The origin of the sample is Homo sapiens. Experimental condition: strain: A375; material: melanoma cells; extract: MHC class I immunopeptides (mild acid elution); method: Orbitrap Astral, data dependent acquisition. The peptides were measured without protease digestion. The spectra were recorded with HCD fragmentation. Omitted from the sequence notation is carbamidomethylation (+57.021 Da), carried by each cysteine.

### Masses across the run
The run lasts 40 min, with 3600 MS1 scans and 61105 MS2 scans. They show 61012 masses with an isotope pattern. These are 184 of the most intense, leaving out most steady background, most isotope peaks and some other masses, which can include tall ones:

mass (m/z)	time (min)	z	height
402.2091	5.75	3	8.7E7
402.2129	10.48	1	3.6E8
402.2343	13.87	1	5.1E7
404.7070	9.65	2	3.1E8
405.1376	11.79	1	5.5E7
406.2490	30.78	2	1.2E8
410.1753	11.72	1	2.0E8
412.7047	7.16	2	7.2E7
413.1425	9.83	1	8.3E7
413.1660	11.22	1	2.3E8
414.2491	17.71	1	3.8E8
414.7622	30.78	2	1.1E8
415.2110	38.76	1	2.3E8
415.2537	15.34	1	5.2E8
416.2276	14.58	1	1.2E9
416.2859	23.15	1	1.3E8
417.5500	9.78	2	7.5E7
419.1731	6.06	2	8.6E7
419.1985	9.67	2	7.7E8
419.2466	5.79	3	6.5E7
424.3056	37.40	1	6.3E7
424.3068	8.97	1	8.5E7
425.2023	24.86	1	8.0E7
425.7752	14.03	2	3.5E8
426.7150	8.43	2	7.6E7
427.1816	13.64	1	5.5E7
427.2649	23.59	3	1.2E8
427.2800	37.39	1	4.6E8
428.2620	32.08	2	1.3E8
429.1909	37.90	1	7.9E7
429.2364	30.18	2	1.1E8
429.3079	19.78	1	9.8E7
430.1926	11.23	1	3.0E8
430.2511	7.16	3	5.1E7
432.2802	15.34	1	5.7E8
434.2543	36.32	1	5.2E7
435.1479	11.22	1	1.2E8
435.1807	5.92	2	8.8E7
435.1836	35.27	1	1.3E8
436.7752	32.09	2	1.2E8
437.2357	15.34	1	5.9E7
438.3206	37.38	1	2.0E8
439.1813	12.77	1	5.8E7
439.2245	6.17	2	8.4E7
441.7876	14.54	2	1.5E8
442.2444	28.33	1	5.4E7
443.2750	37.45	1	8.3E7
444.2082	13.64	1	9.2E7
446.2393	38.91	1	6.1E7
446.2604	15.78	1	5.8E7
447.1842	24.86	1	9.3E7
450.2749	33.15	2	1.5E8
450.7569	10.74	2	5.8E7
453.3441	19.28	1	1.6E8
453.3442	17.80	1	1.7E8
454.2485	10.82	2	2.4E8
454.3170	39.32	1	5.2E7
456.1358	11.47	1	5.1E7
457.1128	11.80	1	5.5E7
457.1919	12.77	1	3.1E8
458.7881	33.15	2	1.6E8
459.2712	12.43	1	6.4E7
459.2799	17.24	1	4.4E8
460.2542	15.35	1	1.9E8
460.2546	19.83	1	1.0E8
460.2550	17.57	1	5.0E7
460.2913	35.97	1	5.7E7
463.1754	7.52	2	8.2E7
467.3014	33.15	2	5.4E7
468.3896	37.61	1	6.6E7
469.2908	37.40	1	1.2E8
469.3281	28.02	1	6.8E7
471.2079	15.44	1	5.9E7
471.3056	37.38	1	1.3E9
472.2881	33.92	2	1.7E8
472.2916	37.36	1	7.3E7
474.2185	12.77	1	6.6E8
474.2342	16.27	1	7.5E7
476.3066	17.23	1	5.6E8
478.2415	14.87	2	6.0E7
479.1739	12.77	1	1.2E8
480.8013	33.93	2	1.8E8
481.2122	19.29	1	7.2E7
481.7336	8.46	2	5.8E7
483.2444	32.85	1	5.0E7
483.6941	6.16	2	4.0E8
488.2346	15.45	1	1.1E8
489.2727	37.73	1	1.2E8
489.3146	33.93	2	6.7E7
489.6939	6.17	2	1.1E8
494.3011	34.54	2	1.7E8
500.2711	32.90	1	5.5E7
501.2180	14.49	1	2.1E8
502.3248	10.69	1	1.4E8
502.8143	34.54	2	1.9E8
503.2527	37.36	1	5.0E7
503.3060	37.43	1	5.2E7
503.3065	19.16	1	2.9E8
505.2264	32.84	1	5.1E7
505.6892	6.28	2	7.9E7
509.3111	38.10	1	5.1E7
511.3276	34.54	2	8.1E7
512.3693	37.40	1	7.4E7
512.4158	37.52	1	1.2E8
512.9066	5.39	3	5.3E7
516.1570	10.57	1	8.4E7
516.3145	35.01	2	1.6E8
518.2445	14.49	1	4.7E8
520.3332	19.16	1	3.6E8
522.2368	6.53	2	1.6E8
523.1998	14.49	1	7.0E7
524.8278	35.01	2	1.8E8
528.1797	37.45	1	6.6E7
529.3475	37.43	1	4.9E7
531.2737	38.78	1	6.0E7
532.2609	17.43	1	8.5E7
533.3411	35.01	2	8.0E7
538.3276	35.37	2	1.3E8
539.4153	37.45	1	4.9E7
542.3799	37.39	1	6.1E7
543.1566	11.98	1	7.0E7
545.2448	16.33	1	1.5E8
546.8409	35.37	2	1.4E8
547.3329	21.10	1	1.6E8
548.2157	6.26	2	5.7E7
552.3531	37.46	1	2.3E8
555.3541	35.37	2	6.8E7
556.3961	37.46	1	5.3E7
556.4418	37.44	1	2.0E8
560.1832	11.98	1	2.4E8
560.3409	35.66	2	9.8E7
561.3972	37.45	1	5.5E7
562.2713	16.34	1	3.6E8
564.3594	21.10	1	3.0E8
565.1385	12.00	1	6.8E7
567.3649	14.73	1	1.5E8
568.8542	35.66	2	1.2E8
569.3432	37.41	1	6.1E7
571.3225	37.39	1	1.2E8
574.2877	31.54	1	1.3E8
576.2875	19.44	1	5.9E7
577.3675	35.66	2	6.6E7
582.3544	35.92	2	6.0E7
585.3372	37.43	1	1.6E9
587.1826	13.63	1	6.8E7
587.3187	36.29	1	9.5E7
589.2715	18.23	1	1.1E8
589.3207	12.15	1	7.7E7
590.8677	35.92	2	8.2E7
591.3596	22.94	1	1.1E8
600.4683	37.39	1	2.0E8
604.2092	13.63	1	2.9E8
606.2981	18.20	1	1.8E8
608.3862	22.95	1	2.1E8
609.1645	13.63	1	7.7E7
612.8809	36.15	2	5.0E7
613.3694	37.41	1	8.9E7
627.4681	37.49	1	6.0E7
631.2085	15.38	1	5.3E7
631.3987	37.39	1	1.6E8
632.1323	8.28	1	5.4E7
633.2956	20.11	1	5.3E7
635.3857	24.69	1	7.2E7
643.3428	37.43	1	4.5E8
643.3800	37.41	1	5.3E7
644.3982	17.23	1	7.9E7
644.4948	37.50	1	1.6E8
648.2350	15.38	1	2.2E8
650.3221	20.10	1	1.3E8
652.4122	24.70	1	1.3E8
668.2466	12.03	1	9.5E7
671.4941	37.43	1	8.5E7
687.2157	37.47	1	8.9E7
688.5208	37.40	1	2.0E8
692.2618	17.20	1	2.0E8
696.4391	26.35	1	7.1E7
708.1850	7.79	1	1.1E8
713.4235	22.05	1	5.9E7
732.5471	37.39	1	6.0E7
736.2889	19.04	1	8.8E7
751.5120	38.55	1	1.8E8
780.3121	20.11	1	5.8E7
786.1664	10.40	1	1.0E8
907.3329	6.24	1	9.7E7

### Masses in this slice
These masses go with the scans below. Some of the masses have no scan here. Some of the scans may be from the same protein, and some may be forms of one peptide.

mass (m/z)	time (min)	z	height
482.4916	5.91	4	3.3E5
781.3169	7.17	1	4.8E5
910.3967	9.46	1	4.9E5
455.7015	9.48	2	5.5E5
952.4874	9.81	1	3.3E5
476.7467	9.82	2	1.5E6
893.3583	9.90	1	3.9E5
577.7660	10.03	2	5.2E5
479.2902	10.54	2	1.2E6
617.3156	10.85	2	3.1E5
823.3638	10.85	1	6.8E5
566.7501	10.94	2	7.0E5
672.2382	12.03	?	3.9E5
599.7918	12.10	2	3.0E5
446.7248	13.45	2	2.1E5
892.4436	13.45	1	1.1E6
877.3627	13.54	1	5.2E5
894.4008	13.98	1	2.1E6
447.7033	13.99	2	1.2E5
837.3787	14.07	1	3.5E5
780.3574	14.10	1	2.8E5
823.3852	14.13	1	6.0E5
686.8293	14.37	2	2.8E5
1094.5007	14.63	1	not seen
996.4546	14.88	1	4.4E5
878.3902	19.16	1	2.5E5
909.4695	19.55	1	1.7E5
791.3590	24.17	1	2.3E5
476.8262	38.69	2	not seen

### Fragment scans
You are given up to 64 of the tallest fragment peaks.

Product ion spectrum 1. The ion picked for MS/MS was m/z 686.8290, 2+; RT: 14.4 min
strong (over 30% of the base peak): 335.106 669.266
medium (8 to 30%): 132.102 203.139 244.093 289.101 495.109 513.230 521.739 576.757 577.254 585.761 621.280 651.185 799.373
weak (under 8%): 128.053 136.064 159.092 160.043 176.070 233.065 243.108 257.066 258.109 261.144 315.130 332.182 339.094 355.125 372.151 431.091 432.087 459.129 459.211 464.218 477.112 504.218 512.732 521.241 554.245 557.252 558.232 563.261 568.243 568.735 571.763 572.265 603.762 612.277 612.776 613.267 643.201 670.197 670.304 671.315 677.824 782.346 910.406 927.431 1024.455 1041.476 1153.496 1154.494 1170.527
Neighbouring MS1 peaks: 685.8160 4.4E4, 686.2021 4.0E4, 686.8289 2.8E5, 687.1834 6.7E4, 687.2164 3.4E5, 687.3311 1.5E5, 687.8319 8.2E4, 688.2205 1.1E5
Ion assignments:
| m/z | ion |
|---|---|
| 132.102 | y1+ +L |
| 203.139 | y2+ +A |
| 332.182 | y3+ +E |
| 258.109 | b2+ +QE |
| 558.232 | b4+ +YH |
| 671.315 | b5+ +I |
| 799.373 | b6+ +Q |
| 927.431 | b7+ +Q |
| 464.218 | b7++ |
| 1041.476 | b8+ +N |
| 521.241 | b8++ |
| 1170.527 | b9+ +E |
| 585.761 | b9++ |
| 621.280 | b10++ +A |
| 557.252 | y5-NH3+ |
| 782.346 | b6-NH3+ |
| 910.406 | b7-NH3+ |
| 1024.455 | b8-NH3+ |
| 512.732 | b8-NH3++ |
| 1153.496 | b9-NH3+ |
| 576.757 | b9-H2O++ |
| 577.254 | b9-NH3++ |
| 612.277 | b10-H2O++ |
| 677.824 | precursor-H2O++ |
| 315.130 | internal NEA |
| 372.151 | internal QNE |
| 521.739 | b8++ isotope |
| 612.776 | b10-H2O++ isotope |
| 1154.494 | b9-NH3+ isotope |
Peptide: QEYHIQQNEAL
How sure: very strong
From: Mitochondrial import inner membrane translocase subunit Tim9 (TIMM9, Q9Y5J7)

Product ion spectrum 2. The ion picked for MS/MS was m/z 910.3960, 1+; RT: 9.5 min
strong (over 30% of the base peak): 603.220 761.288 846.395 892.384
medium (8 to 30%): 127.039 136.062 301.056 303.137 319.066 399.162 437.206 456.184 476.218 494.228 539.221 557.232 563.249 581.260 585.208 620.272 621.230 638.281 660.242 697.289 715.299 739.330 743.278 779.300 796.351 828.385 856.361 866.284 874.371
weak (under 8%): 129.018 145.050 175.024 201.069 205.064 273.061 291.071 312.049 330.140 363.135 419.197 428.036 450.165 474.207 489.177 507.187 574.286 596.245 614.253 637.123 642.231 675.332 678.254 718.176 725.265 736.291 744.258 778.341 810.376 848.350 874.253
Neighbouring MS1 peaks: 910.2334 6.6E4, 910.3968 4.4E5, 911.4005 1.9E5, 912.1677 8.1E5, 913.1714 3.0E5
Ion assignments:
| m/z | ion |
|---|---|
| 437.206 | y4+ |
| 494.228 | y5+ +G |
| 581.260 | y6+ +S |
| 638.281 | y7+ +G |
| 739.330 | y8+ +T |
| 796.351 | y9+ +G |
| 330.140 | b5+ |
| 621.230 | b8+ +SGM(+15.99) |
| 678.254 | b9+ +G |
| 779.300 | b10+ +T |
| 419.197 | y4-H2O+ |
| 476.218 | y5-H2O+ |
| 563.249 | y6-H2O+ |
| 574.286 | y7-CH4SO+ |
| 620.272 | y7-H2O+ |
| 675.332 | y8-CH4SO+ |
| 778.341 | y9-H2O+ |
| 399.162 | b6-H2O+ |
| 456.184 | b7-H2O+ |
| 557.232 | b8-CH4SO+ |
| 603.220 | b8-H2O+ |
| 614.253 | b9-CH4SO+ |
| 660.242 | b9-H2O+ |
| 715.299 | b10-CH4SO+ |
| 761.288 | b10-H2O+ |
| 846.395 | precursor-CH4SO+ |
| 892.384 | precursor-H2O+ |
| 205.064 | internal GM(+15.99) |
| 363.135 | internal GM(+15.99)GT |
Peptide: GGGTGSGM(+15.99)GTL
How sure: very strong
From: Tubulin beta chain (TUBB, P07437) (or a close relative)

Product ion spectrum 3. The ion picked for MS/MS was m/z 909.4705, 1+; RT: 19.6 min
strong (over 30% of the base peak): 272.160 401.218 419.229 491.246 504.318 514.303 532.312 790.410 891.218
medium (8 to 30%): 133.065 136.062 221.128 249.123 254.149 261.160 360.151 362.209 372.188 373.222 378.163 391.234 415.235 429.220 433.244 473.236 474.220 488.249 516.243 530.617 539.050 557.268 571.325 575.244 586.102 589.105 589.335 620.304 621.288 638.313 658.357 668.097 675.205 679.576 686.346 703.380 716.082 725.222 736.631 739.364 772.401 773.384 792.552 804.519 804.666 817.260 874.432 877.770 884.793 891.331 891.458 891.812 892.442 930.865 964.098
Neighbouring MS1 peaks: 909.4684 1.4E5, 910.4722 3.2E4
Ion assignments:
| m/z | ion |
|---|---|
| 378.163 | y4+ |
| 491.246 | y5+ +I |
| 638.313 | y6+ +F |
| 739.364 | y7+ +T |
| 272.160 | b3+ +AVT |
| 419.229 | b4+ +F |
| 532.312 | b5+ +I |
| 589.335 | b6+ +G |
| 703.380 | b7+ +N |
| 790.410 | b8+ +S |
| 360.151 | y4-H2O+ |
| 473.236 | y5-H2O+ |
| 474.220 | y5-NH3+ |
| 620.304 | y6-H2O+ |
| 621.288 | y6-NH3+ |
| 401.218 | b4-H2O+ |
| 514.303 | b5-H2O+ |
| 571.325 | b6-H2O+ |
| 686.346 | b7-NH3+ |
| 772.401 | b8-H2O+ |
| 773.384 | b8-NH3+ |
| 391.234 | a4+ |
| 504.318 | a5+ |
| 891.458 | precursor-H2O+ |
| 892.442 | precursor-NH3+ |
| 221.128 | internal TF-CO |
| 249.123 | internal TF |
| 261.160 | internal FI |
| 362.209 | internal TFI |
| 372.188 | internal IGNS |
Peptide: AVTFIGNST
How sure: very strong
From: Tubulin beta chain (TUBB, P07437)

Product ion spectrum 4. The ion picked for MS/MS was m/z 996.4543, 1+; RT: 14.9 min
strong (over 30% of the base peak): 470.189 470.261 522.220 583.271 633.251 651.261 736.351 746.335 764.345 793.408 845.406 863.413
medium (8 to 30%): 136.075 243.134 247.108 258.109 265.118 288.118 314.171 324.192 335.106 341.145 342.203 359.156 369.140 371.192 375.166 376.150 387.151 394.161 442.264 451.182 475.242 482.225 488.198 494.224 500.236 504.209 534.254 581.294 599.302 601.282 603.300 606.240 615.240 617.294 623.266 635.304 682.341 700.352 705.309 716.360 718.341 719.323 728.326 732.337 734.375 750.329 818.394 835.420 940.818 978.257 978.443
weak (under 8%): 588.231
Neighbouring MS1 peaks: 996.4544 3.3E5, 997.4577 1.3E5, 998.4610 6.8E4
Ion assignments:
| m/z | ion |
|---|---|
| 475.242 | y4+ |
| 603.300 | y6+ +GA |
| 732.337 | y7+ +E |
| 265.118 | b2+ +YT |
| 394.161 | b3+ +E |
| 451.182 | b4+ +G |
| 522.220 | b5+ +A |
| 651.261 | b6+ +E |
| 764.345 | b7+ +L |
| 863.413 | b8+ +V |
| 504.209 | b5-H2O+ |
| 633.251 | b6-H2O+ |
| 746.335 | b7-H2O+ |
| 845.406 | b8-H2O+ |
| 494.224 | a5+ |
| 623.266 | a6+ |
| 736.351 | a7+ |
| 835.420 | a8+ |
| 978.443 | precursor-H2O+ |
| 243.134 | internal EL |
| 258.109 | internal EGA |
| 288.118 | internal TEG |
| 314.171 | internal AEL |
| 324.192 | internal ELV-H2O |
| 342.203 | internal ELV |
| 359.156 | internal TEGA |
| 371.192 | internal GAEL |
| 387.151 | internal EGAE |
| 136.075 | immonium Y |
Peptide: YTEGAELVD
How sure: very strong
From: Tubulin beta chain (TUBB, P07437) (or a close relative)

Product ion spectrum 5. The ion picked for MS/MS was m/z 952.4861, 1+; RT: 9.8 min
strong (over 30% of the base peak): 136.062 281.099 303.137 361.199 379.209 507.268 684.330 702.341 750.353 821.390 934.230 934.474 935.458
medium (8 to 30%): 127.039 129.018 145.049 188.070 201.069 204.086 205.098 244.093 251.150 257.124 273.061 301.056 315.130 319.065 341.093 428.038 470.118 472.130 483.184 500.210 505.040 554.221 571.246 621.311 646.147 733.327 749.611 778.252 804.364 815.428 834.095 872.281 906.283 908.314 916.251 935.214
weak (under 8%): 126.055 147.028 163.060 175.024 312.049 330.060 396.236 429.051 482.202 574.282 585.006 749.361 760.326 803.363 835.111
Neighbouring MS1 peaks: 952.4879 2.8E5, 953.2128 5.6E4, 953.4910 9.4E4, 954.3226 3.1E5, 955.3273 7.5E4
Compared with scan 1, the neutral mass is about 420.16 Da lighter. Moved by the same mass: scan 1's b5+ to 251.150 (b2+ here), b6+ to 379.209 (b3+ here), b7+ to 507.268 (b4+ here), b8+ to 621.311 (b5+ here), b9+ to 750.353 (b6+ here).
Ion assignments:
| m/z | ion |
|---|---|
| 574.282 | y5+ |
| 702.341 | y6+ +Q |
| 815.428 | y7+ +I |
| 251.150 | b2+ +HI |
| 379.209 | b3+ +Q |
| 507.268 | b4+ +Q |
| 621.311 | b5+ +N |
| 750.353 | b6+ +E |
| 821.390 | b7+ +A |
| 684.330 | y6-H2O+ |
| 733.327 | b6-NH3+ |
| 804.364 | b7-NH3+ |
| 934.474 | precursor-H2O+ |
| 935.458 | precursor-NH3+ |
| 244.093 | internal NE |
| 257.124 | internal QQ |
| 315.130 | internal NEA |
| 500.210 | internal QQNE |
Peptide: HIQQNEAL
How sure: very strong
From: Mitochondrial import inner membrane translocase subunit Tim9 (TIMM9, Q9Y5J7)

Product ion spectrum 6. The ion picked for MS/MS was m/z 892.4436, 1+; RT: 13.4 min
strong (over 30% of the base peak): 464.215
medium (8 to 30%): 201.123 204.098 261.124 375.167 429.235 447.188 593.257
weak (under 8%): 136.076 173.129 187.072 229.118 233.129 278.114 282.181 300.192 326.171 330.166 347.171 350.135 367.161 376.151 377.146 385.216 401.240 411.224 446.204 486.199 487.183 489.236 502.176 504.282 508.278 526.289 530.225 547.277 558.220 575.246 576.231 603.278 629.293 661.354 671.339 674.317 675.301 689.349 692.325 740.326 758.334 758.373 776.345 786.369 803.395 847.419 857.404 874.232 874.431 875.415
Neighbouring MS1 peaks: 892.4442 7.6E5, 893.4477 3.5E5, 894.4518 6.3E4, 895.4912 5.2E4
Ion assignments:
| m/z | ion |
|---|---|
| 204.098 | y2+ +NA |
| 367.161 | y3+ +Y |
| 464.215 | y4+ +P |
| 593.257 | y5+ +E |
| 692.325 | y6+ +V |
| 201.123 | b2+ +TV |
| 300.192 | b3+ +V |
| 429.235 | b4+ +E |
| 526.289 | b5+ +P |
| 689.349 | b6+ +Y |
| 803.395 | b7+ +N |
| 446.204 | y4-H2O+ |
| 447.188 | y4-NH3+ |
| 575.246 | y5-H2O+ |
| 576.231 | y5-NH3+ |
| 674.317 | y6-H2O+ |
| 675.301 | y6-NH3+ |
| 411.224 | b4-H2O+ |
| 508.278 | b5-H2O+ |
| 671.339 | b6-H2O+ |
| 786.369 | b7-NH3+ |
| 173.129 | a2+ |
| 401.240 | a4+ |
| 661.354 | a6+ |
| 874.431 | precursor-H2O+ |
| 875.415 | precursor-NH3+ |
| 229.118 | internal VE |
| 233.129 | internal PY-CO |
| 261.124 | internal PY |
| 278.114 | internal YN |
| 326.171 | internal VEP |
| 375.167 | internal PYN |
| 489.236 | internal VEPY |
| 136.076 | immonium Y |
Peptide: TVVEPYNA
How sure: very strong
From: Tubulin beta chain (TUBB, P07437) (or a close relative)

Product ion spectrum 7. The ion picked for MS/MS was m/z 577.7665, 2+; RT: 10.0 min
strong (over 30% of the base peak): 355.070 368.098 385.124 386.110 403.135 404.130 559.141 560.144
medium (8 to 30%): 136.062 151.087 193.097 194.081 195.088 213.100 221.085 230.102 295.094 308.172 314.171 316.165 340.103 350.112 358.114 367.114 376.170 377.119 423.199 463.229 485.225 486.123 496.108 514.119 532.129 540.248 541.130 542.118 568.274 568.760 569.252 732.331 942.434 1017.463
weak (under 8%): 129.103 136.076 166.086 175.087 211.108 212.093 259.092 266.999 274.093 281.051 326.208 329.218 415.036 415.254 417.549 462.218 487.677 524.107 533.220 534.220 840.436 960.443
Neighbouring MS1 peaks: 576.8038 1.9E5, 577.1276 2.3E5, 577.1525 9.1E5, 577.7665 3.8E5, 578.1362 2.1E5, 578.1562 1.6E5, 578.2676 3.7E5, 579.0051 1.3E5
Ion assignments:
| m/z | ion |
|---|---|
| 213.100 | y2+ +HG |
| 732.331 | y7+ |
| 960.443 | y9+ +ID |
| 1017.463 | y10+ +G |
| 195.088 | b2+ +HG |
| 308.172 | b3+ +I |
| 423.199 | b4+ +D |
| 942.434 | b9+ |
| 540.248 | b10++ +H |
| 568.760 | precursor-H2O++ |
| 569.252 | precursor-NH3++ |
| 136.076 | immonium Y |
Peptide: HGIDPTGTYHG
How sure: very strong
From: Tubulin beta chain (TUBB, P07437) (or a close relative)

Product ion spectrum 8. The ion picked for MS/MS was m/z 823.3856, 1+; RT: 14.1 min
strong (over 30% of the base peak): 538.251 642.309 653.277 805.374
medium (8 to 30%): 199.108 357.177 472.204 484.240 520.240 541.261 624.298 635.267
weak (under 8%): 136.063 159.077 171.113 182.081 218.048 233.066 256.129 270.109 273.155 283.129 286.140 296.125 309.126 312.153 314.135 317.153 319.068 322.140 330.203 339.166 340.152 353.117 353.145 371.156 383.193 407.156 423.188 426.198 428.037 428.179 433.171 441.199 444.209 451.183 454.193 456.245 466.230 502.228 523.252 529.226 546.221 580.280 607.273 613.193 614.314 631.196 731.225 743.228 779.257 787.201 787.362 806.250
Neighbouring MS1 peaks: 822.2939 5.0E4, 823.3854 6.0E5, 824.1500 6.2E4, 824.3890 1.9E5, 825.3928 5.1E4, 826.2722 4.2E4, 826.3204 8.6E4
Ion assignments:
| m/z | ion |
|---|---|
| 182.081 | y1+ +Y |
| 283.129 | y2+ +T |
| 340.152 | y3+ +G |
| 441.199 | y4+ +T |
| 538.251 | y5+ +P |
| 653.277 | y6+ +D |
| 171.113 | b2+ +GI |
| 286.140 | b3+ +D |
| 383.193 | b4+ +P |
| 484.240 | b5+ +T |
| 541.261 | b6+ +G |
| 642.309 | b7+ +T |
| 322.140 | y3-H2O+ |
| 423.188 | y4-H2O+ |
| 520.240 | y5-H2O+ |
| 635.267 | y6-H2O+ |
| 466.230 | b5-H2O+ |
| 523.252 | b6-H2O+ |
| 624.298 | b7-H2O+ |
| 456.245 | a5+ |
| 614.314 | a7+ |
| 805.374 | precursor-H2O+ |
| 159.077 | internal TG |
| 199.108 | internal PT |
| 256.129 | internal PTG |
| 296.125 | internal DPT-H2O |
| 314.135 | internal DPT |
| 357.177 | internal PTGT |
| 371.156 | internal DPTG |
Peptide: GIDPTGTY
How sure: very strong
From: Tubulin beta chain (TUBB, P07437) (or a close relative)

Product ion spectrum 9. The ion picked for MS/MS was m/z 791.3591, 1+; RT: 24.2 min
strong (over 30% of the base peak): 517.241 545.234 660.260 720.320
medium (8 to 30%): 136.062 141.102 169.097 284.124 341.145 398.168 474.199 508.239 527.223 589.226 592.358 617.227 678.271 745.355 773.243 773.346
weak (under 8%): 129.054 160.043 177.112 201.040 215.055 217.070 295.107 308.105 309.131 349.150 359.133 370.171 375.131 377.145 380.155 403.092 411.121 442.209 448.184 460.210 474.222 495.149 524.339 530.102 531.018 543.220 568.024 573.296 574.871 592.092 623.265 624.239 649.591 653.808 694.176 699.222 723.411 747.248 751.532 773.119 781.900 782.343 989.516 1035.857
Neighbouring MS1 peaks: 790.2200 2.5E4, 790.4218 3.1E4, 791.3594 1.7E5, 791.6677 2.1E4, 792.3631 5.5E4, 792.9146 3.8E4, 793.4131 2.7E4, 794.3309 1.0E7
Ion assignments:
| m/z | ion |
|---|---|
| 508.239 | y5+ |
| 623.265 | y6+ +D |
| 720.320 | y7+ +P |
| 169.097 | b2+ +AP |
| 284.124 | b3+ +D |
| 341.145 | b4+ +G |
| 398.168 | b5+ +G |
| 545.234 | b6+ +F |
| 660.260 | b7+ +D |
| 380.155 | b5-H2O+ |
| 527.223 | b6-H2O+ |
| 141.102 | a2+ |
| 370.171 | a5+ |
| 517.241 | a6+ |
| 773.346 | precursor-H2O+ |
| 377.145 | internal DGGF |
| 474.199 | internal PDGGF |
| 589.226 | internal PDGGFD |
Peptide: APDGGFDL
How sure: very strong
From: CD99 antigen (CD99, P14209)

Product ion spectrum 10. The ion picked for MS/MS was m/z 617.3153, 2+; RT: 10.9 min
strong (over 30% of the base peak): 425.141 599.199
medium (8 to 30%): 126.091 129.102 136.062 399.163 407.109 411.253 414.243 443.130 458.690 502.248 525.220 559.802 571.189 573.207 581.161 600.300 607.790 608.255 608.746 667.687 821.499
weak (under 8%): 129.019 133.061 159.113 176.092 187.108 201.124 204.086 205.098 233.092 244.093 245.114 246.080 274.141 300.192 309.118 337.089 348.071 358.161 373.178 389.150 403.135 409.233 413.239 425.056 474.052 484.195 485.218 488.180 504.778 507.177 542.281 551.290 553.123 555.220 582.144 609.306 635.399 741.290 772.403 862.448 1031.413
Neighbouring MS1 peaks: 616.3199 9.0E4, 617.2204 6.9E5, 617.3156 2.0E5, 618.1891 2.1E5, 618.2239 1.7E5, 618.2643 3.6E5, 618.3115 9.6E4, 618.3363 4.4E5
Ion assignments:
| m/z | ion |
|---|---|
| 133.061 | y1+ +N |
| 862.448 | y7+ |
| 559.802 | y9++ +QK |
| 244.093 | b2+ +DQ |
| 772.403 | b6+ |
| 551.290 | b9++ +NSK |
| 542.281 | b9-H2O++ |
Peptide: DQKTWLNSKN
How sure: strong
From: Protein CEBPZOS (CEBPZOS, A8MTT3)

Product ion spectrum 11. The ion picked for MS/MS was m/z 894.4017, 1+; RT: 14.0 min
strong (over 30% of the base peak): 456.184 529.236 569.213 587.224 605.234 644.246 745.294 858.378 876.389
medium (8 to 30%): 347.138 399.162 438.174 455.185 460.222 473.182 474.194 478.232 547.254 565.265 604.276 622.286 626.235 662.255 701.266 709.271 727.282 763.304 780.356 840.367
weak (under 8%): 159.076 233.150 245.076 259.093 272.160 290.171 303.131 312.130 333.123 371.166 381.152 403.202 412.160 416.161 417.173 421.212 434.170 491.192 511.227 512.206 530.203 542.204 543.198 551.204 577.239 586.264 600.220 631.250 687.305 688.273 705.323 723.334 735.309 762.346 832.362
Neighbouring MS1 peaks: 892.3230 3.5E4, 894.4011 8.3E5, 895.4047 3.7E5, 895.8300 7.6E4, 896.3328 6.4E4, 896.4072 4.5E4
Relative to scan 2, the neutral mass is about 15.99 Da lighter. Moved by the same mass: scan 2's b8+ to 605.234, b9+ to 662.255, b10+ to 763.304, y4+ to 421.212, y5+ to 478.232.
Ion assignments:
| m/z | ion |
|---|---|
| 233.150 | y2+ +TL |
| 290.171 | y3+ +G |
| 421.212 | y4+ +M |
| 478.232 | y5+ +G |
| 565.265 | y6+ +S |
| 622.286 | y7+ +G |
| 723.334 | y8+ +T |
| 780.356 | y9+ +G |
| 417.173 | b6+ |
| 474.194 | b7+ +G |
| 605.234 | b8+ +M |
| 662.255 | b9+ +G |
| 763.304 | b10+ +T |
| 272.160 | y3-H2O+ |
| 403.202 | y4-H2O+ |
| 460.222 | y5-H2O+ |
| 547.254 | y6-H2O+ |
| 604.276 | y7-H2O+ |
| 705.323 | y8-H2O+ |
| 762.346 | y9-H2O+ |
| 312.130 | b5-H2O+ |
| 399.162 | b6-H2O+ |
| 456.184 | b7-H2O+ |
| 587.224 | b8-H2O+ |
| 644.246 | b9-H2O+ |
| 745.294 | b10-H2O+ |
| 577.239 | a8+ |
| 735.309 | a10+ |
| 876.389 | precursor-H2O+ |
| 159.076 | internal GT |
| 303.131 | internal GTGS |
| 333.123 | internal GSGM |
| 347.138 | internal GMGT |
Peptide: GGGTGSGMGTL
How sure: very strong
From: Tubulin beta chain (TUBB, P07437) (or a close relative)

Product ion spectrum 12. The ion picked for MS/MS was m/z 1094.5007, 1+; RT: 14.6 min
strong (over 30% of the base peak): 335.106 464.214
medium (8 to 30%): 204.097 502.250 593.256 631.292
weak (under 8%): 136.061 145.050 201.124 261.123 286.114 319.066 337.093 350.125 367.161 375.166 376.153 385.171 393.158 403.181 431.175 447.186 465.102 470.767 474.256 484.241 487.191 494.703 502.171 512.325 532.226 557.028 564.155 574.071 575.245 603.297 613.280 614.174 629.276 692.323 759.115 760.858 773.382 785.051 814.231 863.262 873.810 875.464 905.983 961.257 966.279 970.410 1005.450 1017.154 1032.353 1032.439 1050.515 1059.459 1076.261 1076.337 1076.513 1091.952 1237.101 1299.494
Against scan 6, this peptide measures about 202.06 Da heavier. The peaks in common include that scan's y2+, y3+, y4+, y5+ and y6+. Shifted by that mass: scan 6's b2+ to 403.181 (b4+ here), b3+ to 502.250 (b5+ here), b4+ to 631.292 (b6+ here), b7+ to 1005.450 (b9+ here).
Ion assignments:
| m/z | ion |
|---|---|
| 204.097 | y2+ +NA |
| 367.161 | y3+ +Y |
| 464.214 | y4+ +P |
| 593.256 | y5+ +E |
| 692.323 | y6+ +V |
| 403.181 | b4+ |
| 502.250 | b5+ +V |
| 631.292 | b6+ +E |
| 1005.450 | b9+ +PYN |
| 575.245 | y5-H2O+ |
| 773.382 | y7-H2O+ |
| 484.241 | b5-H2O+ |
| 613.280 | b6-H2O+ |
| 474.256 | a5+ |
| 603.297 | a6+ |
| 201.124 | internal TV |
| 261.123 | internal PY |
| 375.166 | internal PYN |
Peptide: SDTVVEPYNA
How sure: very strong
From: Tubulin beta chain (TUBB, P07437) (or a close relative)

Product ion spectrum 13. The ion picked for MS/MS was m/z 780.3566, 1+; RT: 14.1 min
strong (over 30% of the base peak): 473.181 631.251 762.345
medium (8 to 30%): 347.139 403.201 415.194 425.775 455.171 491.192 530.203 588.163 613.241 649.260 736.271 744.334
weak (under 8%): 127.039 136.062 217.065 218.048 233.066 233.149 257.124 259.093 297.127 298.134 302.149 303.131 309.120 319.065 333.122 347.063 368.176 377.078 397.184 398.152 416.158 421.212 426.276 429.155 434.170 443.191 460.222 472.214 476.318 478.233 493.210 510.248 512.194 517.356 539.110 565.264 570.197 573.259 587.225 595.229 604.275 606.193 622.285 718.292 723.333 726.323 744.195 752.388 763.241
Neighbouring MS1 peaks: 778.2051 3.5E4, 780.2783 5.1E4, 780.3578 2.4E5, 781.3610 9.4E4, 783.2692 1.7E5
Against scan 11, this peptide measures about 114.05 Da lighter. Recurring here: that scan's y2+, y4+, y5+, y6+, y7+ and y8+. Shifted by that mass: scan 11's b6+ to 303.131 (b4+ here), b8+ to 491.192 (b6+ here), b10+ to 649.260 (b8+ here).
Ion assignments:
| m/z | ion |
|---|---|
| 233.149 | y2+ +TL |
| 421.212 | y4+ +MG |
| 478.233 | y5+ +G |
| 565.264 | y6+ +S |
| 622.285 | y7+ +G |
| 723.333 | y8+ +T |
| 303.131 | b4+ |
| 491.192 | b6+ +GM |
| 649.260 | b8+ +GT |
| 403.201 | y4-H2O+ |
| 460.222 | y5-H2O+ |
| 604.275 | y7-H2O+ |
| 473.181 | b6-H2O+ |
| 530.203 | b7-H2O+ |
| 631.251 | b8-H2O+ |
| 762.345 | precursor-H2O+ |
| 333.122 | internal GSGM |
| 347.139 | internal GMGT |
Peptide: GTGSGMGTL
How sure: very strong
From: Tubulin beta chain (TUBB, P07437) (or a close relative)

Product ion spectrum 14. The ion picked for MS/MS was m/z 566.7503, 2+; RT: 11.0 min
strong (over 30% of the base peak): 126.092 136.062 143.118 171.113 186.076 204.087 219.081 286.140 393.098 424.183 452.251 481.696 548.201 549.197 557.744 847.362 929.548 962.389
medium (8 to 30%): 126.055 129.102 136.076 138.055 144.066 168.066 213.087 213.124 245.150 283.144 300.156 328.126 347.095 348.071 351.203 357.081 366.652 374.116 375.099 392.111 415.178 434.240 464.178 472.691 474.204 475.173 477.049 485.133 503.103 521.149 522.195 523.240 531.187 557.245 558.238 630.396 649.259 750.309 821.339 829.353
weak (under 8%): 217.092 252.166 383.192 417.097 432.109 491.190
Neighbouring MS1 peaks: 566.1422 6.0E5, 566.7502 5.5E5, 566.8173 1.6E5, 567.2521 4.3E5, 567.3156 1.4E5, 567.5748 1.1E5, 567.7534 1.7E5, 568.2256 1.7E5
Compared with scan 8, the neutral mass is about 309.11 Da heavier. Shared peaks include scan 8's b2+, b3+ and b4+. Moved by the same mass: scan 8's y1+ to 491.190 (y4+ here), y3+ to 649.259 (y6+ here), y4+ to 750.309 (y7+ here), y5+ to 847.362 (y8+ here), y6+ to 962.389 (y9+ here).
Ion assignments:
| m/z | ion |
|---|---|
| 328.126 | y3+ +HGD |
| 491.190 | y4+ +Y |
| 649.259 | y6+ +GT |
| 750.309 | y7+ +T |
| 847.362 | y8+ +P |
| 424.183 | y8++ |
| 962.389 | y9+ +D |
| 481.696 | y9++ |
| 171.113 | b2+ +GI |
| 286.140 | b3+ +D |
| 383.192 | b4+ +P |
| 366.652 | y7-H2O++ |
| 829.353 | y8-H2O+ |
| 415.178 | y8-H2O++ |
| 472.691 | y9-H2O++ |
| 143.118 | a2+ |
| 557.744 | precursor-H2O++ |
| 558.238 | precursor-NH3++ |
| 136.076 | immonium Y |
Peptide: GIDPTGTYHGD
How sure: very strong
From: Tubulin beta chain (TUBB, P07437) (or a close relative)

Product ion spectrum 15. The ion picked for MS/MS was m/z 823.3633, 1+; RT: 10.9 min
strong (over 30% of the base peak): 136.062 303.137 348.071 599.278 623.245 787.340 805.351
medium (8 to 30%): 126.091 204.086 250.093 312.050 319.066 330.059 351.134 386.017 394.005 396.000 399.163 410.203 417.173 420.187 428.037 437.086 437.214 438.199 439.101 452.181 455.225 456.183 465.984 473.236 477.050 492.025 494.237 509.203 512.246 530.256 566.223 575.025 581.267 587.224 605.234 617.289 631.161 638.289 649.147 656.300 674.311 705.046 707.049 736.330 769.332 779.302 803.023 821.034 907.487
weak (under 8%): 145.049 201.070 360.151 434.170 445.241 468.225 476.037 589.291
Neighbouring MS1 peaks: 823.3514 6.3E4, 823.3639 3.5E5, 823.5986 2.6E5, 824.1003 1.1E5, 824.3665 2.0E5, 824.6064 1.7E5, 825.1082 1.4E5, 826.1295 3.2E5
Ion assignments:
| m/z | ion |
|---|---|
| 351.134 | y4+ |
| 452.181 | y5+ +T |
| 509.203 | y6+ +G |
| 566.223 | y7+ +G |
| 623.245 | y8+ +G |
| 736.330 | y9+ +L |
| 473.236 | b6+ |
| 530.256 | b7+ +G |
| 617.289 | b8+ +S |
| 674.311 | b9+ +G |
| 434.170 | y5-H2O+ |
| 605.234 | y8-H2O+ |
| 455.225 | b6-H2O+ |
| 512.246 | b7-H2O+ |
| 599.278 | b8-H2O+ |
| 656.300 | b9-H2O+ |
| 445.241 | a6+ |
| 589.291 | a8+ |
| 805.351 | precursor-H2O+ |
Peptide: SLGGGTGSGM
How sure: very strong
From: Tubulin beta chain (TUBB, P07437) (or a close relative)

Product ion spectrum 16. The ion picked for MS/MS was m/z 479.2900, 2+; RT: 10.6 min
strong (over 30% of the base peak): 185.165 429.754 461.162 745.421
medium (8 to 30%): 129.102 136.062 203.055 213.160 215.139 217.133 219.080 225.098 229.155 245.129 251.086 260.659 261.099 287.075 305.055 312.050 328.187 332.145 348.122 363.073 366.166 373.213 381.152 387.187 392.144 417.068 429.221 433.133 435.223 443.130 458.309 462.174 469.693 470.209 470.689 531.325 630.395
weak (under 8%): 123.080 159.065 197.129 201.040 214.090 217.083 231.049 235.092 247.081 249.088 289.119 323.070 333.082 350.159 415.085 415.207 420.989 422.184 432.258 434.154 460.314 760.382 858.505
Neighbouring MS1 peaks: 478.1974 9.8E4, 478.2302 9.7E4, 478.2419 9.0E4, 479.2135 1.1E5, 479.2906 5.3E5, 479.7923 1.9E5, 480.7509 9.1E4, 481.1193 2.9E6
Ion assignments:
| m/z | ion |
|---|---|
| 432.258 | y3+ +RKE |
| 531.325 | y4+ +V |
| 630.395 | y5+ +V |
| 745.421 | y6+ +D |
| 373.213 | y6++ |
| 858.505 | y7+ +L |
| 429.754 | y7++ |
| 213.160 | b2+ +VL |
| 328.187 | b3+ +D |
| 185.165 | a2+ |
Peptide: VLDVVRKE
How sure: very strong
From: Tubulin beta chain (TUBB, P07437) (or a close relative)

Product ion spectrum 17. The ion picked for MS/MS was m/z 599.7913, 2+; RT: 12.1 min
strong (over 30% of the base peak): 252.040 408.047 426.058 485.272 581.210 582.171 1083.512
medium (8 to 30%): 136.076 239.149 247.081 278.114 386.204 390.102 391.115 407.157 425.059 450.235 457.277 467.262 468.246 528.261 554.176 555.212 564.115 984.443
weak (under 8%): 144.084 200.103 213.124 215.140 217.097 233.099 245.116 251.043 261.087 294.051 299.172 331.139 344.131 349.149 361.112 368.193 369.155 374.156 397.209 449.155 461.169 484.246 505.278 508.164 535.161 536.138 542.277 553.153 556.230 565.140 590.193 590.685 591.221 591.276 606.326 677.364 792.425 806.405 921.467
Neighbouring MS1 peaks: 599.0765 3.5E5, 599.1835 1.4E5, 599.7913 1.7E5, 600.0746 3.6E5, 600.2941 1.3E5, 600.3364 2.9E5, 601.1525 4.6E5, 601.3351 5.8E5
Ion assignments:
| m/z | ion |
|---|---|
| 215.140 | y2+ +VP |
| 792.425 | y8+ |
| 921.467 | y9+ +E |
| 278.114 | b2+ +YN |
| 407.157 | b3+ +E |
| 984.443 | b9+ |
| 1083.512 | b10+ +V |
| 261.087 | b2-NH3+ |
| 461.169 | b4-NH3+ |
| 591.276 | precursor-NH3++ |
| 136.076 | immonium Y |
Peptide: YNEATGGKYVP
How sure: strong
From: Tubulin beta chain (TUBB, P07437) (or a close relative)

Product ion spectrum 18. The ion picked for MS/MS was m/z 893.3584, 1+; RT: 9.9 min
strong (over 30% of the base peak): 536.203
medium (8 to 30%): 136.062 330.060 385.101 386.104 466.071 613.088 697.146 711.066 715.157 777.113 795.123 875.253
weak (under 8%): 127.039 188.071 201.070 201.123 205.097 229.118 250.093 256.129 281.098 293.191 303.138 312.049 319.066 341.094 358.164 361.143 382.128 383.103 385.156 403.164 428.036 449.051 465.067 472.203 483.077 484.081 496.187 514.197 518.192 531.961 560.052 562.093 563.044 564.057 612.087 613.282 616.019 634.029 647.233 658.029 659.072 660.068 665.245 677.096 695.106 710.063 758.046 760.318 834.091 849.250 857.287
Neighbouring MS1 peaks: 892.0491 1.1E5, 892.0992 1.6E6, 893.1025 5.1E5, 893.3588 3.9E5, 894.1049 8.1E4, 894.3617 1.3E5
Ion assignments:
| m/z | ion |
|---|---|
| 382.128 | y3+ +TM(+15.99)D |
| 536.203 | y5+ +PG |
| 665.245 | y6+ +E |
| 229.118 | b2+ +DL |
| 358.164 | b3+ +E |
| 613.282 | b6+ +PGT |
| 760.318 | b7+ +M(+15.99) |
| 472.203 | y5-CH4SO+ |
| 518.192 | y5-H2O+ |
| 647.233 | y6-H2O+ |
| 201.123 | a2+ |
| 256.129 | internal PGT |
| 403.164 | internal PGTM(+15.99) |
Peptide: DLEPGTM(+15.99)D
How sure: very strong
From: Tubulin beta chain (TUBB, P07437) (or a close relative)

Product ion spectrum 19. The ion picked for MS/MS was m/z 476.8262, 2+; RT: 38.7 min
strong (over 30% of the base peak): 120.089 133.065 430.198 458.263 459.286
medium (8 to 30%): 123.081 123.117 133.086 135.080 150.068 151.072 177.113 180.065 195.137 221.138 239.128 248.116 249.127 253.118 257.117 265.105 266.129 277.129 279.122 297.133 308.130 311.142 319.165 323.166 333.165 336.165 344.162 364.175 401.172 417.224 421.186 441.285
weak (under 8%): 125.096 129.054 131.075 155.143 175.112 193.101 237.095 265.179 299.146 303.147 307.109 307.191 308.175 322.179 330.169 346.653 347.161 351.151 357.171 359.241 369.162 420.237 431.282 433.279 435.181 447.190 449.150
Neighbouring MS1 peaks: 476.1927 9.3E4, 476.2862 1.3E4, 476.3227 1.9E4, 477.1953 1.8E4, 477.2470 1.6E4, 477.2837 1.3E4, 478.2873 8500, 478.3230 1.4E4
Ion assignments: nothing assigned
Peptide: unassigned

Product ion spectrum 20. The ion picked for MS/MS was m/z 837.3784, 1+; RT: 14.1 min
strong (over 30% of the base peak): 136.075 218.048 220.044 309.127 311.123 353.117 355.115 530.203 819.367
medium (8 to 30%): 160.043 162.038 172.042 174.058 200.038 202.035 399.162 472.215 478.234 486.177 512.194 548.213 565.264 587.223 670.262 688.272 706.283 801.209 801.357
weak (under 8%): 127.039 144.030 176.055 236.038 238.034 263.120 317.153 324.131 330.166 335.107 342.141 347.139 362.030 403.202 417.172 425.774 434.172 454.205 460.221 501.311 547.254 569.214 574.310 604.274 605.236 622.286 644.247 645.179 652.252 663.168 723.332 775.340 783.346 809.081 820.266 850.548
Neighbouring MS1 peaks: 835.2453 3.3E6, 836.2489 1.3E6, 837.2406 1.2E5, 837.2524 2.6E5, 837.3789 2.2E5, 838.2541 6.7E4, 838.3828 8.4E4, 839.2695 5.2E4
Compared with scan 13, this peptide measures about 57.02 Da heavier. The peaks in common include that scan's y5+, y6+, y7+ and y8+. Moved by the same mass: that scan's b6+ to 548.213 (b7+ here), b8+ to 706.283 (b9+ here).
Ion assignments:
| m/z | ion |
|---|---|
| 478.234 | y5+ |
| 565.264 | y6+ +S |
| 622.286 | y7+ +G |
| 723.332 | y8+ +T |
| 417.172 | b6+ |
| 548.213 | b7+ +M |
| 605.236 | b8+ +G |
| 706.283 | b9+ +T |
| 403.202 | y4-H2O+ |
| 460.221 | y5-H2O+ |
| 547.254 | y6-H2O+ |
| 604.274 | y7-H2O+ |
| 342.141 | b5-H2O+ |
| 399.162 | b6-H2O+ |
| 530.203 | b7-H2O+ |
| 587.223 | b8-H2O+ |
| 688.272 | b9-H2O+ |
| 819.367 | precursor-H2O+ |
| 347.139 | internal GMGT |
Peptide: GGTGSGMGTL
How sure: very strong
From: Tubulin beta chain (TUBB, P07437) (or a close relative)

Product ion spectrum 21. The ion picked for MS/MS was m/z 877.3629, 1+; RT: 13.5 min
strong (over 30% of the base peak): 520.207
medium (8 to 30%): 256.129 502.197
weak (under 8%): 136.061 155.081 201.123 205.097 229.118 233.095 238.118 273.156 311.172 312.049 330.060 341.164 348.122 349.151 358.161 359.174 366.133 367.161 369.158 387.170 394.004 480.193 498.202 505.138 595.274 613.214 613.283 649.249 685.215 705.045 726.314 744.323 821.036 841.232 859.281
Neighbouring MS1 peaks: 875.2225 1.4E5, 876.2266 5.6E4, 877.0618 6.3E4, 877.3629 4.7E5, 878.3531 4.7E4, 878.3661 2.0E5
Against scan 18, this peptide measures about 16.00 Da lighter. Recurring here: scan 18's b2+, b3+ and b6+. Shifted by that mass: scan 18's b7+ to 744.323, y3+ to 366.133, y5+ to 520.207, y6+ to 649.249.
Ion assignments:
| m/z | ion |
|---|---|
| 366.133 | y3+ +TMD |
| 520.207 | y5+ +PG |
| 649.249 | y6+ +E |
| 229.118 | b2+ +DL |
| 358.161 | b3+ +E |
| 613.283 | b6+ +PGT |
| 744.323 | b7+ +M |
| 348.122 | y3-H2O+ |
| 502.197 | y5-H2O+ |
| 595.274 | b6-H2O+ |
| 726.314 | b7-H2O+ |
| 201.123 | a2+ |
| 155.081 | internal PG |
| 205.097 | internal TM-CO |
| 233.095 | internal TM |
| 238.118 | internal PGT-H2O |
| 256.129 | internal PGT |
| 387.170 | internal PGTM |
Peptide: DLEPGTMD
How sure: very strong
From: Tubulin beta chain (TUBB, P07437) (or a close relative)

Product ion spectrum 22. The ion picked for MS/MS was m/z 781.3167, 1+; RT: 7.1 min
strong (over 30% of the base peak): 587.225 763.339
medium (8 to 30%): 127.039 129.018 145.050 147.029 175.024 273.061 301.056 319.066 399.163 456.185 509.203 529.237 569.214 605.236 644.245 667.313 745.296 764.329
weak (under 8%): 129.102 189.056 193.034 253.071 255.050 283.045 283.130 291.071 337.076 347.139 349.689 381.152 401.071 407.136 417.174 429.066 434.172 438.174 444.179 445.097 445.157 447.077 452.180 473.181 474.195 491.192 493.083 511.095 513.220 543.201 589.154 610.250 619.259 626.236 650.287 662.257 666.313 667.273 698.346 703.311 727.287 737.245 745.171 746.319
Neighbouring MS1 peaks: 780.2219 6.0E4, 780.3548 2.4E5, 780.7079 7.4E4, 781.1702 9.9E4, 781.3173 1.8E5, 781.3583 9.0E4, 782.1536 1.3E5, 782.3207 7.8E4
Relative to scan 11, this peptide measures about 113.09 Da lighter. The peaks in common include that scan's b6+, b7+, b8+ and b9+. Shifted by that mass: that scan's y6+ to 452.180 (y5+ here), y7+ to 509.203 (y6+ here), y8+ to 610.250 (y7+ here), y9+ to 667.273 (y8+ here).
Ion assignments:
| m/z | ion |
|---|---|
| 452.180 | y5+ |
| 509.203 | y6+ +G |
| 610.250 | y7+ +T |
| 667.273 | y8+ +G |
| 417.174 | b6+ |
| 474.195 | b7+ +G |
| 605.236 | b8+ +M |
| 662.257 | b9+ +G |
| 347.139 | y4-H2O+ |
| 434.172 | y5-H2O+ |
| 491.192 | y6-H2O+ |
| 399.163 | b6-H2O+ |
| 456.185 | b7-H2O+ |
| 587.225 | b8-H2O+ |
| 644.245 | b9-H2O+ |
Peptide: GGGTGSGMGT
How sure: very strong
From: Tubulin beta chain (TUBB, P07437) (or a close relative)

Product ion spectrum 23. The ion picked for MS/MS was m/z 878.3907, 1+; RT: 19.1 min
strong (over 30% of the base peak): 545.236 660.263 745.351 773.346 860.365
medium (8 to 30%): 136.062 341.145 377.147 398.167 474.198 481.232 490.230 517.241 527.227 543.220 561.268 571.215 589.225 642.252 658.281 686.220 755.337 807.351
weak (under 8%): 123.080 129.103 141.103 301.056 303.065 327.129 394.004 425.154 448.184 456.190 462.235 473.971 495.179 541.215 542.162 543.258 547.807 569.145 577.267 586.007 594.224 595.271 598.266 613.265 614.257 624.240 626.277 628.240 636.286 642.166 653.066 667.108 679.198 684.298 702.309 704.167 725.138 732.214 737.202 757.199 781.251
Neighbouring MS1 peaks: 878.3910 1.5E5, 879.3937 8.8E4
Against scan 9, the neutral mass is about 87.03 Da heavier. Recurring here: that scan's b4+, b5+, b6+ and b7+. Shifted by that mass: scan 9's y5+ to 595.271 (y6+ here), y7+ to 807.351 (y8+ here).
Ion assignments:
| m/z | ion |
|---|---|
| 481.232 | y4+ |
| 595.271 | y6+ +GG |
| 807.351 | y8+ +PD |
| 341.145 | b4+ |
| 398.167 | b5+ +G |
| 545.236 | b6+ +F |
| 660.263 | b7+ +D |
| 773.346 | b8+ +L |
| 577.267 | y6-H2O+ |
| 527.227 | b6-H2O+ |
| 642.252 | b7-H2O+ |
| 755.337 | b8-H2O+ |
| 141.103 | a2+ |
| 517.241 | a6+ |
| 745.351 | a8+ |
| 327.129 | internal PDGG |
| 377.147 | internal DGGF |
| 474.198 | internal PDGGF |
| 589.225 | internal PDGGFD |
Peptide: APDGGFDLS
How sure: strong
From: CD99 antigen (CD99, P14209)

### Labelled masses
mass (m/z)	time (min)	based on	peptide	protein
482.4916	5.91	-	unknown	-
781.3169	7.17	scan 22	GGGTGSGMGT	TUBB (or a close relative)
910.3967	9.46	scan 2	GGGTGSGM(+15.99)GTL	TUBB (or a close relative)
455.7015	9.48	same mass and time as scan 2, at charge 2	GGGTGSGM(+15.99)GTL	TUBB (or a close relative)
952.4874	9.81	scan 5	HIQQNEAL	TIMM9
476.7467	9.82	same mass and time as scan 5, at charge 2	HIQQNEAL	TIMM9
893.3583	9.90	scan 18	DLEPGTM(+15.99)D	TUBB (or a close relative)
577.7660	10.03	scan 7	HGIDPTGTYHG	TUBB (or a close relative)
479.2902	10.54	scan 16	VLDVVRKE	TUBB (or a close relative)
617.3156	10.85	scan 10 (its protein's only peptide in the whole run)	DQKTWLNSKN	CEBPZOS (rests on one peptide)
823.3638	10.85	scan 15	SLGGGTGSGM	TUBB (or a close relative)
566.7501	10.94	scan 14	GIDPTGTYHGD	TUBB (or a close relative)
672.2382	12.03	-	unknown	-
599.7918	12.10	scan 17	YNEATGGKYVP	TUBB (or a close relative)
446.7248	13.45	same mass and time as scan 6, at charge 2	TVVEPYNA	TUBB (or a close relative)
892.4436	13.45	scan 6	TVVEPYNA	TUBB (or a close relative)
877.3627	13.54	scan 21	DLEPGTMD	TUBB (or a close relative)
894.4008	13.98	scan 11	GGGTGSGMGTL	TUBB (or a close relative)
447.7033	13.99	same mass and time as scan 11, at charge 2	GGGTGSGMGTL	TUBB (or a close relative)
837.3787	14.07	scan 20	GGTGSGMGTL	TUBB (or a close relative)
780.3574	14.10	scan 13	GTGSGMGTL	TUBB (or a close relative)
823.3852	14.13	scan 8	GIDPTGTY	TUBB (or a close relative)
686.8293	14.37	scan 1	QEYHIQQNEAL	TIMM9
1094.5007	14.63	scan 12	SDTVVEPYNA	TUBB (or a close relative)
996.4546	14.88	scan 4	YTEGAELVD	TUBB (or a close relative)
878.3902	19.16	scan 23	APDGGFDLS	CD99
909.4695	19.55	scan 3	AVTFIGNST	TUBB
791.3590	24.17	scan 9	APDGGFDL	CD99
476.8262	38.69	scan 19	unknown	-

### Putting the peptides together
- Scans 1 and 5: 2 peptides of Mitochondrial import inner membrane translocase subunit Tim9 (TIMM9, Q9Y5J7). These scans cover residues 68-78 of its 89 residues.
- Scans 2, 3, 4, 6, 7, 8, 11, 12, 13, 14, 15, 16, 17, 18, 20, 21 and 22: 15 peptides of Tubulin beta chain (TUBB, P07437). These scans cover residues 28-39, 51-61, 67-74, 106-114, 116-123, 138-150, 176-185 and 364-372 of its 444 residues. 14 of the peptides could also come from a close relative.
- Scans 9 and 23: 2 peptides of CD99 antigen (CD99, P14209). These scans cover residues 21-29 of its 185 residues.